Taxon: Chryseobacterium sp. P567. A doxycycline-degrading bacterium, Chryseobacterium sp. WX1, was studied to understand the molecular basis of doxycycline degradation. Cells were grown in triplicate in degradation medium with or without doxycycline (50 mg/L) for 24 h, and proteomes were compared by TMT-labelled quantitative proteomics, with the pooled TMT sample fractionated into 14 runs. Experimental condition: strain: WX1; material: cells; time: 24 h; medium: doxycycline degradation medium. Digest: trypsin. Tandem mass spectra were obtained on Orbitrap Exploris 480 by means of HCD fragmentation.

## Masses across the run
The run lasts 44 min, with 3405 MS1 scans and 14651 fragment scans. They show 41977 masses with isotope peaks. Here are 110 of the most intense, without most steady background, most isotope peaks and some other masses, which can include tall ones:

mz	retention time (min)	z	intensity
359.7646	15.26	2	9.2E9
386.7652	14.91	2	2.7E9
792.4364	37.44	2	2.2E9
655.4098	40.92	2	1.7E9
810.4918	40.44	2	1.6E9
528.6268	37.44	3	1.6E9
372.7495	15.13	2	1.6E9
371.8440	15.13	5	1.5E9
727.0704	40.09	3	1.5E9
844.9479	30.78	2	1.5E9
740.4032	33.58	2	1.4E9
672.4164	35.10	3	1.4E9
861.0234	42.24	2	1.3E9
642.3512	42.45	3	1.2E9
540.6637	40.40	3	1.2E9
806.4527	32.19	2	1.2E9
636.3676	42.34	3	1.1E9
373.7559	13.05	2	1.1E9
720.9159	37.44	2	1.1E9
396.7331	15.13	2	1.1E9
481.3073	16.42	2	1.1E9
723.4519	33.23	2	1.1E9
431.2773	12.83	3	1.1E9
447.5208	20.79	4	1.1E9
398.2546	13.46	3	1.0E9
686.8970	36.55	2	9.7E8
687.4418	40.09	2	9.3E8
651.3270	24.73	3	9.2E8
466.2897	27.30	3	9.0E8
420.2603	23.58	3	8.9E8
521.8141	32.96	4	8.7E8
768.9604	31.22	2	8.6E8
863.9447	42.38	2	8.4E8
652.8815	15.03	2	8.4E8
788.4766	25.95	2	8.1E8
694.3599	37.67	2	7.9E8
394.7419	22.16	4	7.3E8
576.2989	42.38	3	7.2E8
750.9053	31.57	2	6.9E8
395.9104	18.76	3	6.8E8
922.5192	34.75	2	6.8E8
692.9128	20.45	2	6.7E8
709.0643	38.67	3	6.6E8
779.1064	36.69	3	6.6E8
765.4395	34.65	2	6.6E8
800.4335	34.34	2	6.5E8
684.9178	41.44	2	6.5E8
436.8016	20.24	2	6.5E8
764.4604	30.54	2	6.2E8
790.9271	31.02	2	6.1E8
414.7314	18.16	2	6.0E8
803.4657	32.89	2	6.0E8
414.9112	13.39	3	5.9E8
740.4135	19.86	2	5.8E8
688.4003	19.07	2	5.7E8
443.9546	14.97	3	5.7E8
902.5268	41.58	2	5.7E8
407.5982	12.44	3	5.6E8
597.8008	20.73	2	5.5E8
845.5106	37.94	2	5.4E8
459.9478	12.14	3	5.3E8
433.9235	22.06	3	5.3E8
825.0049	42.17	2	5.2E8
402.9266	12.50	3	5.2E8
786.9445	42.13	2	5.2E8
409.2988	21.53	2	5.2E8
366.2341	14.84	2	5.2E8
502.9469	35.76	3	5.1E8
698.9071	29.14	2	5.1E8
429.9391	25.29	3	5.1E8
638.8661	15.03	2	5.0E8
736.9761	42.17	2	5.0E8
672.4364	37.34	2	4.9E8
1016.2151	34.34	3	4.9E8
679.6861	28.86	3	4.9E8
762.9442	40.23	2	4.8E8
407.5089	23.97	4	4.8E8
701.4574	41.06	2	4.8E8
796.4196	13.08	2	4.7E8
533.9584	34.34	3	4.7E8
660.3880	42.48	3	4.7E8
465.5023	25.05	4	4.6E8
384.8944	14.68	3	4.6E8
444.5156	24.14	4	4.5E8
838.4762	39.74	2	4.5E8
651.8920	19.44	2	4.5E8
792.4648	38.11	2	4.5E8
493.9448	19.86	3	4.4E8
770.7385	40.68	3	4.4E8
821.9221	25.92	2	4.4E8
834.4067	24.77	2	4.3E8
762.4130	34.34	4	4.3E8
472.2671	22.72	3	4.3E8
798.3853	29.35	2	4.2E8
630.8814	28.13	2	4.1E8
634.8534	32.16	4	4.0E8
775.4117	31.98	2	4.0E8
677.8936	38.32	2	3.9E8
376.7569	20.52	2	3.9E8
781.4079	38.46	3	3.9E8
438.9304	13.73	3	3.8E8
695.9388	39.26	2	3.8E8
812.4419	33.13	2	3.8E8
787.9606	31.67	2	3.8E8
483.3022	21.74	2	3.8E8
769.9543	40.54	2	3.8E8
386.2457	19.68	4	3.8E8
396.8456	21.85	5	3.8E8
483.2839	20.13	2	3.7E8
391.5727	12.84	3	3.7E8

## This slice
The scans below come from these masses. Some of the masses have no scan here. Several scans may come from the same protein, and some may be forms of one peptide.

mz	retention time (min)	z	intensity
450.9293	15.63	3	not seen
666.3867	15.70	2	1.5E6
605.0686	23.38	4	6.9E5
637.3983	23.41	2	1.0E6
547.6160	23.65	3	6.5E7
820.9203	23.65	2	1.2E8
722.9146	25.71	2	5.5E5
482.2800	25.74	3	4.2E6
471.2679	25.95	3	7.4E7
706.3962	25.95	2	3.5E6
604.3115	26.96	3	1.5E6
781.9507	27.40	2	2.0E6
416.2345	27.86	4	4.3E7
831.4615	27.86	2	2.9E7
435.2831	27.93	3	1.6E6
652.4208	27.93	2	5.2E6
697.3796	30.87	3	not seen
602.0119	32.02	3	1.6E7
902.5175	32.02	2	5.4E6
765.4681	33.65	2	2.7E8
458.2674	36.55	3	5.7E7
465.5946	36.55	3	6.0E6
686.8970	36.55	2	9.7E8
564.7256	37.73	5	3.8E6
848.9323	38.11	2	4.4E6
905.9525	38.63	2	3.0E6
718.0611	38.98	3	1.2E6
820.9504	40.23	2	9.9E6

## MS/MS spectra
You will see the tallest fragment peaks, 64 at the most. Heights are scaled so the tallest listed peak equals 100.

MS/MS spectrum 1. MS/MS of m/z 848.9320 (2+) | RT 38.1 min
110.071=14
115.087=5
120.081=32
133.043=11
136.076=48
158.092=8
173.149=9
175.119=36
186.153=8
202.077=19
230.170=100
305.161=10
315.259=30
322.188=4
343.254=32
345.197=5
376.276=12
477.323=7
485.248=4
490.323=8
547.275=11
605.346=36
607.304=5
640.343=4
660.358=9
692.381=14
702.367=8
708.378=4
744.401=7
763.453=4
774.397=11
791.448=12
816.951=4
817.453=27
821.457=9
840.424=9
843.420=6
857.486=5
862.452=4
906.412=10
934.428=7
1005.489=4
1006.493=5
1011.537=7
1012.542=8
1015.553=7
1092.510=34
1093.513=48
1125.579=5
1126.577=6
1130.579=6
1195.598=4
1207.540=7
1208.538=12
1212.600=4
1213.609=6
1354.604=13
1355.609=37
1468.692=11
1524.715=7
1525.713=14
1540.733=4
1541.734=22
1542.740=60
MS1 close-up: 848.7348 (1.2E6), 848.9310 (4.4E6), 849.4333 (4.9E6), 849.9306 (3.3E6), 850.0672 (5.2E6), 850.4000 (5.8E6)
Peptide call: [TMT6plex]-IFDSVGYNSYFR (0.99)
From: TonB-dependent siderophore receptor (EU348_12360, A0A411DNI3, Chryseobacterium indologenes)
Peaks accounted for:
230.170,cleaved tag
136.076,Imm-Y
175.119,y1
605.346,b3
1092.510,y9
343.254,b1
120.081,Imm-F
315.259,a1
692.381,b4
1354.604,y11
791.448,b5
305.161,y2-17
906.412,y7
840.424,p-17^2
158.092,y1-17
490.323,b2
1012.542,b7+i
1207.540,y10
1011.537,b7
1126.577,b8+i
1213.609,b9+i
1125.579,b8
1006.493,y8+i
763.453,a5
1212.600,b9
322.188,y2
485.248,y3
1005.489,y8

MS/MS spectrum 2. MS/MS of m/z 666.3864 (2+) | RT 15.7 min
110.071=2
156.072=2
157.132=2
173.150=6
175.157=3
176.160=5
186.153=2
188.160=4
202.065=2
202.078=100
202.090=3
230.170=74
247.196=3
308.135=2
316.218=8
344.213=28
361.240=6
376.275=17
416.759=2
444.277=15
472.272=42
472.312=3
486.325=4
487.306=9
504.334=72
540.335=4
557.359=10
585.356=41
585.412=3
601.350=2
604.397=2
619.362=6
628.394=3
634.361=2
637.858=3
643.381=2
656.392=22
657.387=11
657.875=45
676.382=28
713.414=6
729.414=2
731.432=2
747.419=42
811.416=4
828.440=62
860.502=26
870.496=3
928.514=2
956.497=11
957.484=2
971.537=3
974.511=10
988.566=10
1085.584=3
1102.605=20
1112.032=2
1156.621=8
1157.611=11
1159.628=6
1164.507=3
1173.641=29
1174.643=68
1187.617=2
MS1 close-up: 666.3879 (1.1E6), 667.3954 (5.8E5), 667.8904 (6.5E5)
Peptide call: [TMT6plex]-NQLAGDQK[TMT6plex] (0.99)
From: DNA repair protein RecN (EU348_13570, A0A411DP55, Chryseobacterium indologenes)
Peaks accounted for:
230.170,cleaved tag
504.334,y2
828.440,b6
657.875,p-17^2
747.419,y5
472.272,b2
585.356,b3
344.213,b1
676.382,y4
860.502,y6
656.392,b4
376.275,y1
444.277,a2
657.387,p-18^2
956.497,b7
988.566,y7
557.359,a3
487.306,y2-17
316.218,a1
713.414,b5
619.362,y3
811.416,b6-17
486.325,y2-18
971.537,y7-17
628.394,a4
601.350,y3-18
729.414,y5-18

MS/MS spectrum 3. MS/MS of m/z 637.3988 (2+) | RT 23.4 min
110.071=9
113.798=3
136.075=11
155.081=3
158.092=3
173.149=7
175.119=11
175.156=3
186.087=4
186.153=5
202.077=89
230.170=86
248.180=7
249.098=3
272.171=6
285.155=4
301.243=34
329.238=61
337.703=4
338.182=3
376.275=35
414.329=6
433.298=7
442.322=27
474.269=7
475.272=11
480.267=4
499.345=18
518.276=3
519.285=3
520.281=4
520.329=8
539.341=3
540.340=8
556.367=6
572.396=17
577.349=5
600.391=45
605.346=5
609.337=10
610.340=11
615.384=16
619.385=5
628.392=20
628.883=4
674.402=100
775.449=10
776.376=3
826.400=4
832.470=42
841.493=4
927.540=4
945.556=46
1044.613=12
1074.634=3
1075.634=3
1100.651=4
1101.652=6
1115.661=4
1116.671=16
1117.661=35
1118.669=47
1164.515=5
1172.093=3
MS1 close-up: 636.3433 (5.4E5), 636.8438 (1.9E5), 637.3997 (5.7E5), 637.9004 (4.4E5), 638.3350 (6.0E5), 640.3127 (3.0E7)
Peptide call: [TMT6plex]-VIGTPGSGK[TMT6plex] (0.90); [TMT6plex]-VLGTPGSGK[TMT6plex] (0.10)
From: Type IV secretion-system coupling protein DNA-binding domain-containing protein (SAMN05421785_11286, A0A1N7QJ48, Chryseobacterium gambrini)
Peaks accounted for under the best match:
674.402,y5
230.170,cleaved tag
329.238,b1
945.556,y8
600.391,b4
832.470,y7
376.275,y1
301.243,a1
442.322,b2
628.392,p-18^2
499.345,b3
572.396,a4
775.449,y6
520.329,y3
433.298,y2
414.329,a2
577.349,y4
927.540,y8-18
841.493,b7
628.883,p-17^2
337.703,y5^2
155.081,int(PG)

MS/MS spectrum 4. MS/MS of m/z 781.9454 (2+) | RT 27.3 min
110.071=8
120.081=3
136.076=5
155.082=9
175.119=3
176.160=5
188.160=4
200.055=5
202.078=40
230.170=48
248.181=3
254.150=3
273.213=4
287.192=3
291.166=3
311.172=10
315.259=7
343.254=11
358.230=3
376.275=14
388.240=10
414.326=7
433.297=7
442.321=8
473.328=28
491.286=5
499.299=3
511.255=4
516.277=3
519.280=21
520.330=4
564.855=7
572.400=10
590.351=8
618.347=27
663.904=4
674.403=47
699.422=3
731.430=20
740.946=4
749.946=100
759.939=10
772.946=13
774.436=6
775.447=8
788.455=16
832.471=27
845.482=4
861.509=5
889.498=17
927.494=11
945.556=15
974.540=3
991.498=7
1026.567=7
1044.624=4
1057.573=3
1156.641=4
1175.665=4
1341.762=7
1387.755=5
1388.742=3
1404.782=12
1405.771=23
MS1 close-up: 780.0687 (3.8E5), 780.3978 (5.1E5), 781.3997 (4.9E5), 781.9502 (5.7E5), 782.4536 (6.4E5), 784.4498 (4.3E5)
Relative to scan 3, this peptide measures about 289.09 Da heavier. Recurring here: scan 3's y1, y2, y3, y5, y6, y7 and y8. Moved by the same mass: scan 3's b2 to 731.430 (b5 here), b3 to 788.455 (b6 here), b4 to 889.498 (b7 here).
Peptide call: [TMT6plex]-GTMVIGTPGSGK[TMT6plex] (0.90)
From: Type IV secretion-system coupling protein DNA-binding domain-containing protein (SAMN05421785_11286, A0A1N7QJ48, Chryseobacterium gambrini)
Peaks accounted for:
230.170,cleaved tag
674.403,y5
832.471,y7
618.347,b4
519.280,b3
731.430,b5
889.498,b7
788.455,b6
945.556,y8
376.275,y1
772.946,p-18^2
388.240,b2
775.447,y6
590.351,a4
433.297,y2
861.509,a7
491.286,a3
520.330,y3
1175.665,y10
1044.624,y9
287.192,b1

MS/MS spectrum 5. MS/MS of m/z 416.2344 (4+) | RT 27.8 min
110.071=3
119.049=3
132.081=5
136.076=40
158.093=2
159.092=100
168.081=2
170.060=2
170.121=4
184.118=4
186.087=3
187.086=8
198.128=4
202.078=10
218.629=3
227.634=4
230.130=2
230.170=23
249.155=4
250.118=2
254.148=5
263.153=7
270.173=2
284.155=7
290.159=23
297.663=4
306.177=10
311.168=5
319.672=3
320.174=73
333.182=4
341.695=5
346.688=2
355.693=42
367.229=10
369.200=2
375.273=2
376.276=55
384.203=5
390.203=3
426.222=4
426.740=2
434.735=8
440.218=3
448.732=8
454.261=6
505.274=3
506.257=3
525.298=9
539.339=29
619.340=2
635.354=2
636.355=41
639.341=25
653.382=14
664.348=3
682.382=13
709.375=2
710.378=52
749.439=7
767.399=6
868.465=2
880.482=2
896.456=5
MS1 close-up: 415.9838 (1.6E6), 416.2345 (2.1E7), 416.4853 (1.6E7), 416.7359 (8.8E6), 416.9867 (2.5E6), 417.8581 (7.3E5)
Peptide call: [TMT6plex]-HSANAWLNYK[TMT6plex] (0.99)
From: TonB-dependent siderophore receptor (EU348_12360, A0A411DNI3, Chryseobacterium indologenes)
Peaks accounted for:
159.092,Imm-W
320.174,b4^2
376.276,y1
710.378,b5
355.693,b5^2
636.355,y3-17
136.076,Imm-Y
539.339,y2
639.341,b4
230.170,cleaved tag
653.382,y3
682.382,a5
367.229,b1
525.298,b3
448.732,b6^2
263.153,b3^2
749.439,y4-17
454.261,b2
896.456,b6
311.168,b4-18^2
254.148,b3-18^2
227.634,b2^2
184.118,b1^2
505.274,b7^2
110.071,Imm-H
186.087,int(AN)
218.629,b2-18^2
440.218,b6-17^2
868.465,a6
270.173,y2^2
346.688,b5-18^2
158.093,int(AN-28)

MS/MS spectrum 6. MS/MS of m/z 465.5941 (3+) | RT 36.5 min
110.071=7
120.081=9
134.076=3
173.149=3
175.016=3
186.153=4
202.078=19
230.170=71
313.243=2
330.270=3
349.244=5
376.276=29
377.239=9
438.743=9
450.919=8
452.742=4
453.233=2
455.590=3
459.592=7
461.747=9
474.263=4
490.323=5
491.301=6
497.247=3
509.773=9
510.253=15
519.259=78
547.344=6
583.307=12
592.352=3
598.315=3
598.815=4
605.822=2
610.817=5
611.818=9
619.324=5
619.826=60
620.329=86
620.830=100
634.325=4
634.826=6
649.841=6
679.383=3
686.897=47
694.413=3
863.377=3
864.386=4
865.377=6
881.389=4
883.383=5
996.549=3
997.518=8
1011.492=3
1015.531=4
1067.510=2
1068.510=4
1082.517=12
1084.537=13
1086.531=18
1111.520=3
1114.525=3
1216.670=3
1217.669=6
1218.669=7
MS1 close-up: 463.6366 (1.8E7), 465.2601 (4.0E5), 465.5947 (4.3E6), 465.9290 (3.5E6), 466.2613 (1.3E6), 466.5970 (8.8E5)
Peptide call: no reliable match

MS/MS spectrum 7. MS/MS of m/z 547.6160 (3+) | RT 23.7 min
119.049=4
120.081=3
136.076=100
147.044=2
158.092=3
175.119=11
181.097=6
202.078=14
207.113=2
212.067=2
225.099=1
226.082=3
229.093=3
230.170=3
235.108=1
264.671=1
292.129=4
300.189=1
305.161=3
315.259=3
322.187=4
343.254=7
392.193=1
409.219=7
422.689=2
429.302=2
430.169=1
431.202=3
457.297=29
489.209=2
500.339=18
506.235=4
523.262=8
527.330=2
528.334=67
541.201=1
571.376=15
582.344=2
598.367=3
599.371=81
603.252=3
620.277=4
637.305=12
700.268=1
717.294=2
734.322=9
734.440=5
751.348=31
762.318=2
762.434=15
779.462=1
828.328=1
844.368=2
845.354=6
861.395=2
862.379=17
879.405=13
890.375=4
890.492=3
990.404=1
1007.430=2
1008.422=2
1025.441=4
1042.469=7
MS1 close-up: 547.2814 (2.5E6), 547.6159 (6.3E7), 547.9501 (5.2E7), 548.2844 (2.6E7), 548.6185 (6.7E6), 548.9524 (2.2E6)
Peptide call: [TMT6plex]-LNAAYQNNNSFR (0.99)
From: TonB-dependent siderophore receptor (EU348_12360, A0A411DNI3, Chryseobacterium indologenes)
Peaks accounted for:
136.076,Imm-Y
599.371,b4
528.334,b3
751.348,y6
457.297,b2
500.339,a3
862.379,y7-17
762.434,b5
571.376,a4
879.405,y7
637.305,y5
175.119,y1
734.322,y6-17
523.262,y4
343.254,b1
409.219,y3
1042.469,y8
734.440,a5
322.187,y2
1025.441,y8-17
620.277,y5-17
506.235,y4-17
292.129,int(YQ)
230.170,cleaved tag
890.492,b6
229.093,int(NN)
158.092,y1-17
305.161,y2-17
431.202,y7-18^2
315.259,a1
120.081,Imm-F
207.113,int(AY-28)
429.302,a2
582.344,b4-17
861.395,y7-18
235.108,int(AY)
392.193,y3-17
430.169,int(NNNS)

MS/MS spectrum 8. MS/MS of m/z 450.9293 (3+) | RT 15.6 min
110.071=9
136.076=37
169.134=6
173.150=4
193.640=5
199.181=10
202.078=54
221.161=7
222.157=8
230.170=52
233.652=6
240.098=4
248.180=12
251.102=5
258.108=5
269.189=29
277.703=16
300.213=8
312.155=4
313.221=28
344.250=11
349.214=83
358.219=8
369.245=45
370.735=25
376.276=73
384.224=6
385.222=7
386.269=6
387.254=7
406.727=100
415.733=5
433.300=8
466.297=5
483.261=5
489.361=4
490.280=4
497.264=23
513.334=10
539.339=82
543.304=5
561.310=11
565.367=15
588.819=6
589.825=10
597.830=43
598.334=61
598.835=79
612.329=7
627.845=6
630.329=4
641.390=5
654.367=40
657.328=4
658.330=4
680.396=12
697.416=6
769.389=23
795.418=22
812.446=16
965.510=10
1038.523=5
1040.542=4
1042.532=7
Peptide call: [TMT6plex]-RPVDDYK[TMT6plex] (0.98)
From: TonB-dependent siderophore receptor (EU348_12360, A0A411DNI3, Chryseobacterium indologenes)
Peaks accounted for:
406.727,b5^2
349.214,b4^2
539.339,y2
376.276,y1
230.170,cleaved tag
654.367,y3
136.076,Imm-Y
769.389,y4
795.418,b5-17
812.446,b5
565.367,b3-17
680.396,b4-17
965.510,y6
386.269,b1
697.416,b4
233.652,b2-17^2
483.261,y6^2
193.640,b1^2
466.297,b2-17
312.155,int(PVD)

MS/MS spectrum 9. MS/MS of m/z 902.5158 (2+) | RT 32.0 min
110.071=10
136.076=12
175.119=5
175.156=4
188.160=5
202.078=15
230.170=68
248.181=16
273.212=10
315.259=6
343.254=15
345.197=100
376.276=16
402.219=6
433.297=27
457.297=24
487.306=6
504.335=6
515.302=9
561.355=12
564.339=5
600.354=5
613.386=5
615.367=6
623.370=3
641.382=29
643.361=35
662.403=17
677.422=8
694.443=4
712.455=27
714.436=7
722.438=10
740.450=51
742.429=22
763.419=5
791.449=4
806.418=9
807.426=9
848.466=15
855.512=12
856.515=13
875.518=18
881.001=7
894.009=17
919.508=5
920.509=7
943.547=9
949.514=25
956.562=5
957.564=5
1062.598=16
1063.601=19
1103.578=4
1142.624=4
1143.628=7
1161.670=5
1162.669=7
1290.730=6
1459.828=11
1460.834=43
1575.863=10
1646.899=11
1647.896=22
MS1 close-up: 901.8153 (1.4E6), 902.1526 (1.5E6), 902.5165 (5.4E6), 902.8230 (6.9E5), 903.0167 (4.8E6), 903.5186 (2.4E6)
Peptide call: [TMT6plex]-N[Deamidated]GLQVITGETGAGK[TMT6plex] (0.99)
From: DNA repair protein RecN (EU348_13570, A0A411DP55, Chryseobacterium indologenes)
Peaks accounted for:
345.197,b1
230.170,cleaved tag
643.361,b4
433.297,y2
949.514,y8
742.429,b5
1063.601,y9+i
662.403,y5
894.009,p-17^2
1062.598,y9
376.276,y1
848.466,y7
856.515,b6+i
855.512,b6
561.355,y4
1459.828,y13
515.302,b3
714.436,a5
487.306,a3
504.335,y3
402.219,b2
615.367,a4
957.564,b7+i
956.562,b7
1161.670,y10
1142.624,b9
791.449,y6

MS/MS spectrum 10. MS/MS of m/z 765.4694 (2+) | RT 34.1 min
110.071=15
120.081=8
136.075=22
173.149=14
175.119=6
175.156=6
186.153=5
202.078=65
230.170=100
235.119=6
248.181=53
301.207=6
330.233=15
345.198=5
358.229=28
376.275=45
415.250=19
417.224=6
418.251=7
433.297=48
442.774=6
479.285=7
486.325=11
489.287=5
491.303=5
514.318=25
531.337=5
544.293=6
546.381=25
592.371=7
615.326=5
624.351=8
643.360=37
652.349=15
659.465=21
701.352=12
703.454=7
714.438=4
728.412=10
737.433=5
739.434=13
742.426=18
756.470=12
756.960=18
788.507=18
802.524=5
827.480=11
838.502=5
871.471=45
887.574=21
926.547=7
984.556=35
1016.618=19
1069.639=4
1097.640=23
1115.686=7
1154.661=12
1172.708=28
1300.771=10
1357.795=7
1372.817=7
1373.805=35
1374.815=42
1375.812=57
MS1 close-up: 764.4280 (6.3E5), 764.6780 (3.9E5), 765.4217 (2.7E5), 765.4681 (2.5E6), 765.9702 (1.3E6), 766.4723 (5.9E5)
Peptide call: [TMT6plex]-QGVEVELIGK[TMT6plex] (0.99)
From: TonB-dependent siderophore receptor (EU348_12360, A0A411DNI3, Chryseobacterium indologenes)
Peaks accounted for:
230.170,cleaved tag
433.297,y2
871.471,b6
376.275,y1
643.360,b4
984.556,b7
358.229,b1
1172.708,y9
514.318,b3
546.381,y3
1097.640,b8
659.465,y4
887.574,y6
1016.618,y7
415.250,b2
788.507,y5
742.426,b5
756.960,p-17^2
330.233,a1
756.470,p-18^2
1154.661,b9
486.325,a3
1115.686,y8
1069.639,a8
714.438,a5

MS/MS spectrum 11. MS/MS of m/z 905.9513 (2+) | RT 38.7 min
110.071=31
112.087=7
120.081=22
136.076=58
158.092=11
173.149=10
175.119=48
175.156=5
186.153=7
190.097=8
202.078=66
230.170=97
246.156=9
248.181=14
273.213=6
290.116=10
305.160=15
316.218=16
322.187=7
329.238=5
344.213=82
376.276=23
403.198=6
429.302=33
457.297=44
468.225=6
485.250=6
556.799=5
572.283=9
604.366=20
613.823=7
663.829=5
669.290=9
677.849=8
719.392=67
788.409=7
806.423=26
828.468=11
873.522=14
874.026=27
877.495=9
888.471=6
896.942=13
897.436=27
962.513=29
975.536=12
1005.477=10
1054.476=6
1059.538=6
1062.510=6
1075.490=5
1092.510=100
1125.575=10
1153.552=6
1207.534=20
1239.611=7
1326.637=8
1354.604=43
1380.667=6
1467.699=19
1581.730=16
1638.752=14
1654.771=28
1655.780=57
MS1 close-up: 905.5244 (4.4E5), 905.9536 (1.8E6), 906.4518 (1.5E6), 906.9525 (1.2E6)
Relative to scan 1, this peptide measures about 114.04 Da heavier. The peaks in common include that scan's y1, y2, y3, y8, y9, y10 and y11. Shifted by that mass: that scan's b1 to 457.297 (b2 here), b2 to 604.366 (b3 here), b3 to 719.392 (b4 here), b4 to 806.423 (b5 here), b7 to 1125.575 (b8 here).
Peptide call: [TMT6plex]-NIFDSVGYNSYFR (0.99)
From: TonB-dependent siderophore receptor (EU348_12360, A0A411DNI3, Chryseobacterium indologenes)
Peaks accounted for:
1092.510,y9
230.170,cleaved tag
344.213,b1
719.392,b4
136.076,Imm-Y
175.119,y1
457.297,b2
1354.604,y11
429.302,a2
962.513,b7
897.436,p-17^2
806.423,b5
120.081,Imm-F
1207.534,y10
604.366,b3
1467.699,y12
316.218,a1
305.160,y2-17
896.942,p-18^2
158.092,y1-17
1005.477,y8
1125.575,b8
572.283,y4
1239.611,b9
322.187,y2
788.409,b5-18
112.087,Imm-R-17
485.250,y3
468.225,y3-17
888.471,b6-17
1075.490,y9-17

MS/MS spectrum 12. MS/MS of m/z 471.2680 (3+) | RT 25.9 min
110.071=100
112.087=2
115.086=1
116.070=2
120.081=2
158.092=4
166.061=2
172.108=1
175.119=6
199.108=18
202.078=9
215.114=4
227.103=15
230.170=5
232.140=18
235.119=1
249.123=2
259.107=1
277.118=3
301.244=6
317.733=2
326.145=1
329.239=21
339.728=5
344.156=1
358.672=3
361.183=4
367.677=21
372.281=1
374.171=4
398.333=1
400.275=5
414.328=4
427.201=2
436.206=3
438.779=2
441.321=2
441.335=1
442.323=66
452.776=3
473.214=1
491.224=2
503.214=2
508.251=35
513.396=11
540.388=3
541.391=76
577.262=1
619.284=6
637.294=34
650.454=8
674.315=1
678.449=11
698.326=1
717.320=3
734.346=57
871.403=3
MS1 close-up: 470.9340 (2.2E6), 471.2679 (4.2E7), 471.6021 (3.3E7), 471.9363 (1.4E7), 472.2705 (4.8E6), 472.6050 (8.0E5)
Peptide call: [TMT6plex]-VLVHPEFEGR (0.99)
From: N-acetyltransferase (EU348_11970, A0A411DNB3, Chryseobacterium indologenes)
Peaks accounted for:
110.071,Imm-H
541.391,b3
442.323,b2
734.346,y6
508.251,y4
637.294,y5
367.677,y6^2
329.239,b1
232.140,y2
199.108,int(PE-28)
227.103,int(PE)
678.449,b4
513.396,a3
650.454,a4
619.284,y5-18
301.244,a1
175.119,y1
230.170,cleaved tag
339.728,b4^2
361.183,y3
374.171,int(PEF)
414.328,a2
158.092,y1-17
215.114,y2-17
871.403,y7
452.776,b6^2
277.118,int(EF)
717.320,y6-17
358.672,y6-18^2
436.206,y7^2
503.214,int(PEFE)
249.123,int(EF-28)
112.087,Imm-R-17
491.224,y4-17
427.201,y7-18^2
120.081,Imm-F
235.119,int(HP)
259.107,int(EF-18)
344.156,y3-17

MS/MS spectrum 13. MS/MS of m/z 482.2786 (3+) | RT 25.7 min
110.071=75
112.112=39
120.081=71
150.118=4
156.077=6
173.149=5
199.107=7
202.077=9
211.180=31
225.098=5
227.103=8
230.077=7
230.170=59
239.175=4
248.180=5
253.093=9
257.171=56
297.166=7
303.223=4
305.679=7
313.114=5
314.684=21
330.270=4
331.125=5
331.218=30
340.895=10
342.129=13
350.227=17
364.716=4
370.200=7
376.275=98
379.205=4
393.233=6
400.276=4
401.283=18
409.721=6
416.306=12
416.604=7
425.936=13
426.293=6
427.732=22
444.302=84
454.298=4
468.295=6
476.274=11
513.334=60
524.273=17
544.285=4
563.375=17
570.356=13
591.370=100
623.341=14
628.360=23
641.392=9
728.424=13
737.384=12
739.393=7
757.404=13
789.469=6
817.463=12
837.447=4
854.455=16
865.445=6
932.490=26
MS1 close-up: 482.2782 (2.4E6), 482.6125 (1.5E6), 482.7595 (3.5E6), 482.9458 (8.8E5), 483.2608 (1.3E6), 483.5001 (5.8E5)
Peptide call: [TMT6plex]-TIFPEDHK[TMT6plex] (0.99)
From: N-acetyltransferase (EU348_11970, A0A411DNB3, Chryseobacterium indologenes)
Peaks accounted for:
591.370,b3
376.275,y1
444.302,b2
110.071,Imm-H
120.081,Imm-F
513.334,y2
230.170,cleaved tag
257.171,y2^2
331.218,b1
932.490,b6
628.360,y3
427.732,y5^2
314.684,y3^2
563.375,a3
854.455,y5
757.404,y4
342.129,int(PED)
416.306,a2
817.463,b5
476.274,p-18^3
253.093,int(DH)
227.103,int(PE)
199.107,int(PE-28)
739.393,y4-18
370.200,y4-18^2
305.679,y3-18^2
426.293,b2-18
789.469,a5
225.098,int(DH-28)
303.223,a1
379.205,y4^2

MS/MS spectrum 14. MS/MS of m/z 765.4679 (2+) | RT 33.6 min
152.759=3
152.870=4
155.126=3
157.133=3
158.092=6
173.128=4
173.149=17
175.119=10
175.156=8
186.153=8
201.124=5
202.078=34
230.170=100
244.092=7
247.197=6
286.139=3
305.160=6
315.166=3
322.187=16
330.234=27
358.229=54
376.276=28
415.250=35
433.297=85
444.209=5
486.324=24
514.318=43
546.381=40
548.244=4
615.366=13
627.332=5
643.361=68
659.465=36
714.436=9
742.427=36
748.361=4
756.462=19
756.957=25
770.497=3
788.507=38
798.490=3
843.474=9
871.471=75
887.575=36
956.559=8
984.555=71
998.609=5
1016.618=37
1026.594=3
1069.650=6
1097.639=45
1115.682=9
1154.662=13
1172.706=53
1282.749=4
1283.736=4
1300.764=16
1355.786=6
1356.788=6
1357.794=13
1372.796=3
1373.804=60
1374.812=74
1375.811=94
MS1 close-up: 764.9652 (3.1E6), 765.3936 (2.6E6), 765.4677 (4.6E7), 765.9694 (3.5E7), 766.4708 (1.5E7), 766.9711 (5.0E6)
The same precursor as scan 10. Recurring here: scan 10's y2, y3, y4, y5, y6, y7, y8 and y9.
Peptide call: [TMT6plex]-QGVEVELIGK[TMT6plex] (0.99)
From: TonB-dependent siderophore receptor (EU348_12360, A0A411DNI3, Chryseobacterium indologenes)
Peaks accounted for:
230.170,cleaved tag
433.297,y2
871.471,b6
984.555,b7
643.361,b4
358.229,b1
1172.706,y9
1097.639,b8
514.318,b3
546.381,y3
788.507,y5
1016.618,y7
659.465,y4
887.575,y6
742.427,b5
415.250,b2
376.276,y1
330.234,a1
756.957,p-17^2
486.324,a3
756.462,p-18^2
1154.662,b9
615.366,a4
1115.682,y8
843.474,a6
714.436,a5
956.559,a7
1069.650,a8
998.609,y7-18
770.497,y5-18
286.139,int(GVE)

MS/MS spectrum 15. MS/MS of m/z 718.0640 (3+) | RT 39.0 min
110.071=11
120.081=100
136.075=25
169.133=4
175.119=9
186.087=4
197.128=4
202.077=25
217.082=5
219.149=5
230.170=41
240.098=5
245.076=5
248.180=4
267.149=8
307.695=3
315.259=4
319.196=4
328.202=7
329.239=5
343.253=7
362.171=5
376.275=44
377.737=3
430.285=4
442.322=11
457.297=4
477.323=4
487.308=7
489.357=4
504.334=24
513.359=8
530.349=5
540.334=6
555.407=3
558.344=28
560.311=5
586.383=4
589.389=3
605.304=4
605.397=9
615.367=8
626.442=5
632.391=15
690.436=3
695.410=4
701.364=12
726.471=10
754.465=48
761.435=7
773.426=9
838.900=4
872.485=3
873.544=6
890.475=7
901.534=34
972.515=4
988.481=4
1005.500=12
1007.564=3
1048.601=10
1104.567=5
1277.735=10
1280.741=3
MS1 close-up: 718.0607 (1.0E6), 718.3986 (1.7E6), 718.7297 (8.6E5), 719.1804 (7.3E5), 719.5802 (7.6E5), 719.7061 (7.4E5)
Peptide call: [TMT6plex]-IGGTPVFFVDEQ[Deamidated]QQK[TMT6plex] (0.98)
From: AraC family transcriptional regulator (EU348_09660, A0A411DM43, Chryseobacterium indologenes)
Peaks accounted for:
120.081,Imm-F
754.465,b6
376.275,y1
230.170,cleaved tag
901.534,b7
558.344,b4
504.334,y2
632.391,y3
1005.500,y6
726.471,a6
1048.601,b8
615.367,y3-17
761.435,y4
343.253,b1
890.475,y5
487.308,y2-17
540.334,b4-18
873.544,a7
245.076,int(DE)
362.171,int(FVD)
530.349,a4
1104.567,y7
217.082,int(DE-28)
315.259,a1
457.297,b3
988.481,y6-17
169.133,int(PV-28)
197.128,int(PV)

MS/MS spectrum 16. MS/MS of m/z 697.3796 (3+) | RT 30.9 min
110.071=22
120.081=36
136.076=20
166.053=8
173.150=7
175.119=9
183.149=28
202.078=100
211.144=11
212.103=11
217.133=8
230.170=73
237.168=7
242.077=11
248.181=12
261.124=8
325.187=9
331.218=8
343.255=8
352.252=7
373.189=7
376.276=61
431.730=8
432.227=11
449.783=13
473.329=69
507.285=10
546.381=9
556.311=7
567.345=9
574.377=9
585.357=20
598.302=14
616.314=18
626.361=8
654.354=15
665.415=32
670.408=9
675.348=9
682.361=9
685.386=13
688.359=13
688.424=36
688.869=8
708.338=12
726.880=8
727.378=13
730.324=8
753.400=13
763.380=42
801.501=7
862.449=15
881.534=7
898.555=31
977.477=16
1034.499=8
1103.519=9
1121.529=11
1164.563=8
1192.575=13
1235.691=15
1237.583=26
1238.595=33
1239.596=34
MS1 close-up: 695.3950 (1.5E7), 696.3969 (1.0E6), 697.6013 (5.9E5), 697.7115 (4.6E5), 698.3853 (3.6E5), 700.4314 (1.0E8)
Peptide call: [TMT6plex]-DSPSFVN[Deamidated]GSAPINTPK[TMT6plex] (0.99)
From: TonB-dependent siderophore receptor (EU348_12360, A0A411DNI3, Chryseobacterium indologenes)
Peaks accounted for:
230.170,cleaved tag
473.329,y2
376.276,y1
763.380,b5
688.424,y4
120.081,Imm-F
898.555,y6
616.314,b4
977.477,b7
862.449,b6
598.302,b4-18
1192.575,b10
449.783,y6^2
432.227,b2
1121.529,b9
574.377,y3
670.408,y4-18
1103.519,b9-18
325.187,int(PIN)
1034.499,b8
237.168,y2^2
801.501,y5
881.534,y6-17

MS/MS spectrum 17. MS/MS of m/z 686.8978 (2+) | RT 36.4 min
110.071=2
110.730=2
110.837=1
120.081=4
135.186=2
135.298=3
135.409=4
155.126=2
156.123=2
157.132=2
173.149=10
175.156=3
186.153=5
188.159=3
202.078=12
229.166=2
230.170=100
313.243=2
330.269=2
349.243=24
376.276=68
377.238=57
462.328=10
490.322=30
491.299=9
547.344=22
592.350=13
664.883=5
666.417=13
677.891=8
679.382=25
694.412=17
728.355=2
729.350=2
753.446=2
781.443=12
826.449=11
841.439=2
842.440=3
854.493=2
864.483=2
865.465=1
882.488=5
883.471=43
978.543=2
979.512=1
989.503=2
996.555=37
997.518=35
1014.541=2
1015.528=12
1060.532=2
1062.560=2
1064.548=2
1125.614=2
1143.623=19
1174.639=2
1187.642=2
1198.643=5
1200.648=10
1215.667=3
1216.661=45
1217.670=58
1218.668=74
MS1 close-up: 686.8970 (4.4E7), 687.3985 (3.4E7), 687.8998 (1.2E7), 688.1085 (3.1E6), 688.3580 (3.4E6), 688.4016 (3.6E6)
Peptide call: [TMT6plex]-FLGFSTDK[TMT6plex] (0.99)
From: TonB-dependent siderophore receptor (EU348_12360, A0A411DNI3, Chryseobacterium indologenes)
Peaks accounted for:
230.170,cleaved tag
376.276,y1
377.238,b1
883.471,y6
996.555,y7
997.518,b7
490.322,b2
679.382,y4
349.243,a1
547.344,b3
694.412,b4
592.350,y3
666.417,a4
781.443,b5
826.449,y5
462.328,a2
491.299,y2
677.891,p-18^2
882.488,b6
120.081,Imm-F
753.446,a5
978.543,y7-18
864.483,b6-18
854.493,a6
865.465,y6-18
979.512,b7-18

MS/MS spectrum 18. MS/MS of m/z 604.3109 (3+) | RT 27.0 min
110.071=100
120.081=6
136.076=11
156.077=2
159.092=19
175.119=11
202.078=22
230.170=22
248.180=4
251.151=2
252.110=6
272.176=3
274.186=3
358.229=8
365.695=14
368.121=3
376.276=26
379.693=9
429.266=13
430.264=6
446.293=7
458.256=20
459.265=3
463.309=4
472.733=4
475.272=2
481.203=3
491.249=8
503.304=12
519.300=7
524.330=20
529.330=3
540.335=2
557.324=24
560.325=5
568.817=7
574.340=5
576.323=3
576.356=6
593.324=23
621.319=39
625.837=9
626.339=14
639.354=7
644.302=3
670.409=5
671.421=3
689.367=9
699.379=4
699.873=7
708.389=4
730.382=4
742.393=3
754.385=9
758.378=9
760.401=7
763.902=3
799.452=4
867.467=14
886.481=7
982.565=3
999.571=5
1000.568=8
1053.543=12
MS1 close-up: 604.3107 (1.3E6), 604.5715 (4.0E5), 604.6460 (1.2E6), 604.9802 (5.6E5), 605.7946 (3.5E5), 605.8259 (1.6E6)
Peptide call: [TMT6plex]-GGNYHWIDN[Deamidated]HLVR (0.99)
From: Phosphoheptose isomerase (EU348_09220, A0A411DLV9, Chryseobacterium indologenes)
Peaks accounted for:
110.071,Imm-H
621.319,b4
593.324,a4
230.170,cleaved tag
524.330,y4
458.256,b3
159.092,Imm-W
867.467,y7
1053.543,y8
175.119,y1
136.076,Imm-Y
379.693,b5^2
758.378,b5
754.385,y6
639.354,y5
430.264,a3
730.382,a5
472.733,b6^2
481.203,int(IDN[Deamidated]H)
368.121,int(DN[Deamidated]H)
644.302,b9^2
274.186,y2
251.151,int(HL)

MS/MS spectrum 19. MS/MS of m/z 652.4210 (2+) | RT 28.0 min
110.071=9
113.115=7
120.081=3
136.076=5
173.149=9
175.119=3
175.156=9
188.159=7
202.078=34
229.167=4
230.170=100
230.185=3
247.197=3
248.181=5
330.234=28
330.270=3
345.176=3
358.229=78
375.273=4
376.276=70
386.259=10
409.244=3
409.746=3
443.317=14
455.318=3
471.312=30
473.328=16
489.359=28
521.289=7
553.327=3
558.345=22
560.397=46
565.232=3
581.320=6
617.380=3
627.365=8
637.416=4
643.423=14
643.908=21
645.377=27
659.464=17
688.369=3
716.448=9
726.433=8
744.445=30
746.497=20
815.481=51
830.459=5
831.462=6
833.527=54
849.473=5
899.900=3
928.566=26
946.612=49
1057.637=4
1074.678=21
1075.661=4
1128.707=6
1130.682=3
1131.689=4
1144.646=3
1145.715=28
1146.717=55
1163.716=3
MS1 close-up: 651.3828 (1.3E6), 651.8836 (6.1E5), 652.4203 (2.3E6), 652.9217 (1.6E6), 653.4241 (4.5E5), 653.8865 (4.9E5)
Peptide call: [TMT6plex]-QISSVAIK[TMT6plex] (0.99)
From: AI-2E family transporter (EU348_13795, A0A411DPA2, Chryseobacterium indologenes)
Peaks accounted for:
230.170,cleaved tag
358.229,b1
376.276,y1
833.527,y6
815.481,b6
946.612,y7
560.397,y3
744.445,b5
471.312,b2
489.359,y2
330.234,y4^2
645.377,b4
928.566,b7
558.345,b3
643.908,p-17^2
746.497,y5
659.464,y4
443.317,a2
716.448,a5
726.433,b5-18
627.365,b4-18
345.176,int(SSVA)
617.380,a4

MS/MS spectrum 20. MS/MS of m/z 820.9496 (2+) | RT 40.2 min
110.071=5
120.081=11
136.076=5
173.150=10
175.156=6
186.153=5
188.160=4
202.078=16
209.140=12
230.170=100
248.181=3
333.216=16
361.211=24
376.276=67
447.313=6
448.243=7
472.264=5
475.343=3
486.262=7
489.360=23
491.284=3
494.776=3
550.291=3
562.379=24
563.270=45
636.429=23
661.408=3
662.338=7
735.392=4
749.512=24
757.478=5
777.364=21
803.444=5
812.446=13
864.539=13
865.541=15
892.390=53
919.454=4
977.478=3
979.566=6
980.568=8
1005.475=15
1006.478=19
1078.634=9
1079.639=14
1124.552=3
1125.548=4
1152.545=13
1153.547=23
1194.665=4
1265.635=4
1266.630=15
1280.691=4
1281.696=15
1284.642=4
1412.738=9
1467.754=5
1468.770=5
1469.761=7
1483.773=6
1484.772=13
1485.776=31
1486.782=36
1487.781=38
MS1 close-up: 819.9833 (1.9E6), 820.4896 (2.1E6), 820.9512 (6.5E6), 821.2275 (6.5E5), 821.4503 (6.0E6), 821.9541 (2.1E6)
Peptide call: [TMT6plex]-MSDVDDIFLK[TMT6plex] (0.99)
From: N-acetyltransferase (EU348_11970, A0A411DNB3, Chryseobacterium indologenes)
Peaks accounted for:
230.170,cleaved tag
376.276,y1
892.390,b6
563.270,b3
361.211,b1
749.512,y4
489.360,y2
636.429,y3
777.364,b5
333.216,a1
1005.475,b7
865.541,y5+i
812.446,p-17^2
864.539,y5
1152.545,b8
120.081,Imm-F
1078.634,y7
662.338,b4
448.243,b2
979.566,y6
1265.635,b9
1280.691,y9
1125.548,a8+i
1124.552,a8
977.478,a7

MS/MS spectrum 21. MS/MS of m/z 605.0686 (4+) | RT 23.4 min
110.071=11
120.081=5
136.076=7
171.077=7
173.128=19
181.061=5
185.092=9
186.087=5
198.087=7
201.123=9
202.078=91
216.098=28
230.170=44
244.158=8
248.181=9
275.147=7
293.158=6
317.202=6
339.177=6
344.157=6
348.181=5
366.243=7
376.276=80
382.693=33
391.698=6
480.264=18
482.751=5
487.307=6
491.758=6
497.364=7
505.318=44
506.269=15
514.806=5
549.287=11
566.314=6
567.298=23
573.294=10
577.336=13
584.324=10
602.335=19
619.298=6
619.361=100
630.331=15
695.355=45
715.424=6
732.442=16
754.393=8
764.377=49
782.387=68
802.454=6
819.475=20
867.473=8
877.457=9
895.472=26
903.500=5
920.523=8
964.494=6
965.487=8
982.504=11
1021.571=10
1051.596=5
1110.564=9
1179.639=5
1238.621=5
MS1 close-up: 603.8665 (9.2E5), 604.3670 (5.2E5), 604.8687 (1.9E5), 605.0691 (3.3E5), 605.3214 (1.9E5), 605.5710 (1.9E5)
Peptide call: [TMT6plex]-SYSQSISQQGTTTSINEK[TMT6plex] (0.99)
From: Type IV secretion-system coupling protein DNA-binding domain-containing protein (SAMN05421785_11286, A0A1N7QJ48, Chryseobacterium gambrini)
Peaks accounted for:
619.361,y3
376.276,y1
782.387,b5
764.377,b5-18
695.355,b4
505.318,y2
230.170,cleaved tag
216.098,int(SQ)
895.472,b6
567.298,b3
819.475,y5
173.128,int(SI-28)
602.335,y3-17
480.264,b2
732.442,y4
982.504,b7
549.287,b3-18
1021.571,y7
877.457,b6-18
201.123,int(SI)
1110.564,b8
920.523,y6
754.393,a5
244.158,y2-18^2
867.473,a6
136.076,Imm-Y
198.087,int(SQ-18)
487.307,y2-18
964.494,b7-18
715.424,y4-17
802.454,y5-17
344.157,int(SQQ)
317.202,b1
1238.621,b9
903.500,y6-17
1179.639,y9
186.087,int(QG)

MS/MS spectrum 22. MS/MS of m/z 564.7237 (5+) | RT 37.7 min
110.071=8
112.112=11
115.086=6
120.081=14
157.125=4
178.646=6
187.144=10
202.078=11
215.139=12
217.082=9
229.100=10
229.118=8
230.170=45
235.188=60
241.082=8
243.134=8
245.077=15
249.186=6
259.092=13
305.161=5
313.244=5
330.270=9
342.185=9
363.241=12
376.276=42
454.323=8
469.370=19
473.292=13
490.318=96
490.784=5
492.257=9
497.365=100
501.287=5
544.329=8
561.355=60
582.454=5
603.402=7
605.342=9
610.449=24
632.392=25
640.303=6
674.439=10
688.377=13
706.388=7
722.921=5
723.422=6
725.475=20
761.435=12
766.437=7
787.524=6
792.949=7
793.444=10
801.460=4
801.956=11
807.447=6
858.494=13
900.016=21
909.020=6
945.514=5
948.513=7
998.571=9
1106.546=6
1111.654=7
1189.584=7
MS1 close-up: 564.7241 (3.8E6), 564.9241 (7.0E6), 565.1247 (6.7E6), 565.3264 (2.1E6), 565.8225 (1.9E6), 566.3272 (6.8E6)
Peptide call: [TMT6plex]-LFTSEYQFK[TMT6plex]IIDGLSENK[TMT6plex] (0.60)
From: DNA repair protein RecN (EU348_13570, A0A411DP55, Chryseobacterium indologenes), if the peptide is right
Peaks accounted for:
490.318,b2
230.170,cleaved tag
376.276,y1
120.081,Imm-F
473.292,y2-17
858.494,b10^2
688.377,y4-18
801.956,b9^2
793.444,b9-17^2
998.571,y13-17^2
706.388,y4
792.949,b9-18^2
807.447,b5
801.460,y5-18

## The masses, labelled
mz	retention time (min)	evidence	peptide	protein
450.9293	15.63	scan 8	[TMT6plex]-RPVDDYK[TMT6plex]	TonB-dependent siderophore receptor (A0A411DNI3)
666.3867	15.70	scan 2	[TMT6plex]-NQLAGDQK[TMT6plex]	DNA repair protein RecN (A0A411DP55)
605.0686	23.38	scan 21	[TMT6plex]-SYSQSISQQGTTTSINEK[TMT6plex]	Type IV secretion-system coupling protein DNA-binding domain-containing protein (A0A1N7QJ48)
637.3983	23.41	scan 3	[TMT6plex]-VIGTPGSGK[TMT6plex]	Type IV secretion-system coupling protein DNA-binding domain-containing protein (A0A1N7QJ48)
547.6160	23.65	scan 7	[TMT6plex]-LNAAYQNNNSFR	TonB-dependent siderophore receptor (A0A411DNI3)
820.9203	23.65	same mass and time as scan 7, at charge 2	[TMT6plex]-LNAAYQNNNSFR	TonB-dependent siderophore receptor (A0A411DNI3)
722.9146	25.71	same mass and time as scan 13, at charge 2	[TMT6plex]-TIFPEDHK[TMT6plex]	N-acetyltransferase (A0A411DNB3)
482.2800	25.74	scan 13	[TMT6plex]-TIFPEDHK[TMT6plex]	N-acetyltransferase (A0A411DNB3)
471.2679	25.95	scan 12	[TMT6plex]-VLVHPEFEGR	N-acetyltransferase (A0A411DNB3)
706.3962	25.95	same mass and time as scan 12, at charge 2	[TMT6plex]-VLVHPEFEGR	N-acetyltransferase (A0A411DNB3)
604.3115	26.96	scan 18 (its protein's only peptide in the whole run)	[TMT6plex]-GGNYHWIDN[Deamidated]HLVR	Phosphoheptose isomerase (A0A411DLV9) (rests on one peptide)
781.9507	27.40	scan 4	[TMT6plex]-GTMVIGTPGSGK[TMT6plex]	Type IV secretion-system coupling protein DNA-binding domain-containing protein (A0A1N7QJ48)
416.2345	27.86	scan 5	[TMT6plex]-HSANAWLNYK[TMT6plex]	TonB-dependent siderophore receptor (A0A411DNI3)
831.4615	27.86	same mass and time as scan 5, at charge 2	[TMT6plex]-HSANAWLNYK[TMT6plex]	TonB-dependent siderophore receptor (A0A411DNI3)
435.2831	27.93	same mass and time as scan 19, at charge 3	[TMT6plex]-QISSVAIK[TMT6plex]	AI-2E family transporter (A0A411DPA2)
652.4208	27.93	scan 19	[TMT6plex]-QISSVAIK[TMT6plex]	AI-2E family transporter (A0A411DPA2)
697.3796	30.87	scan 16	[TMT6plex]-DSPSFVN[Deamidated]GSAPINTPK[TMT6plex]	TonB-dependent siderophore receptor (A0A411DNI3)
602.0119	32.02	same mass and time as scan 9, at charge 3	[TMT6plex]-N[Deamidated]GLQVITGETGAGK[TMT6plex]	DNA repair protein RecN (A0A411DP55)
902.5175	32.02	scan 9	[TMT6plex]-N[Deamidated]GLQVITGETGAGK[TMT6plex]	DNA repair protein RecN (A0A411DP55)
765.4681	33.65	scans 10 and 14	[TMT6plex]-QGVEVELIGK[TMT6plex]	TonB-dependent siderophore receptor (A0A411DNI3)
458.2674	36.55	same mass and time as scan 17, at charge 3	[TMT6plex]-FLGFSTDK[TMT6plex]	TonB-dependent siderophore receptor (A0A411DNI3)
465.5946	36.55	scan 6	unknown	-
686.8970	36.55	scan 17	[TMT6plex]-FLGFSTDK[TMT6plex]	TonB-dependent siderophore receptor (A0A411DNI3)
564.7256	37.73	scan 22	[TMT6plex]-LFTSEYQFK[TMT6plex]IIDGLSENK[TMT6plex] (uncertain)	DNA repair protein RecN (A0A411DP55), if the peptide is right
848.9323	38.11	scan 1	[TMT6plex]-IFDSVGYNSYFR	TonB-dependent siderophore receptor (A0A411DNI3)
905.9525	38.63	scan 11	[TMT6plex]-NIFDSVGYNSYFR	TonB-dependent siderophore receptor (A0A411DNI3)
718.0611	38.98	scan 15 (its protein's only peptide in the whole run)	[TMT6plex]-IGGTPVFFVDEQ[Deamidated]QQK[TMT6plex]	AraC family transcriptional regulator (A0A411DM43) (rests on one peptide)
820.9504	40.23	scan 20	[TMT6plex]-MSDVDDIFLK[TMT6plex]	N-acetyltransferase (A0A411DNB3)

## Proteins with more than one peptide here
- Scans 1, 5, 7, 8, 10, 11, 14, 16 and 17: 8 peptides of TonB-dependent siderophore receptor (EU348_12360, A0A411DNI3, Chryseobacterium indologenes). These scans cover residues 209-220, 280-287, 561-570, 590-615, 636-642 and 691-703 of its 723 residues.
- Scans 2 and 9: 2 peptides of DNA repair protein RecN (EU348_13570, A0A411DP55, Chryseobacterium indologenes). These scans cover residues 22-35 and 325-332 of its 549 residues. Scan 22 may belong here too.
- Scans 3, 4 and 21: 3 peptides of Type IV secretion-system coupling protein DNA-binding domain-containing protein (SAMN05421785_11286, A0A1N7QJ48, Chryseobacterium gambrini). These scans cover residues 202-213 and 546-563 of its 663 residues.
- Scans 12, 13 and 20: 3 peptides of N-acetyltransferase (EU348_11970, A0A411DNB3, Chryseobacterium indologenes). These scans cover residues 29-36, 42-51 and 86-95 of its 96 residues.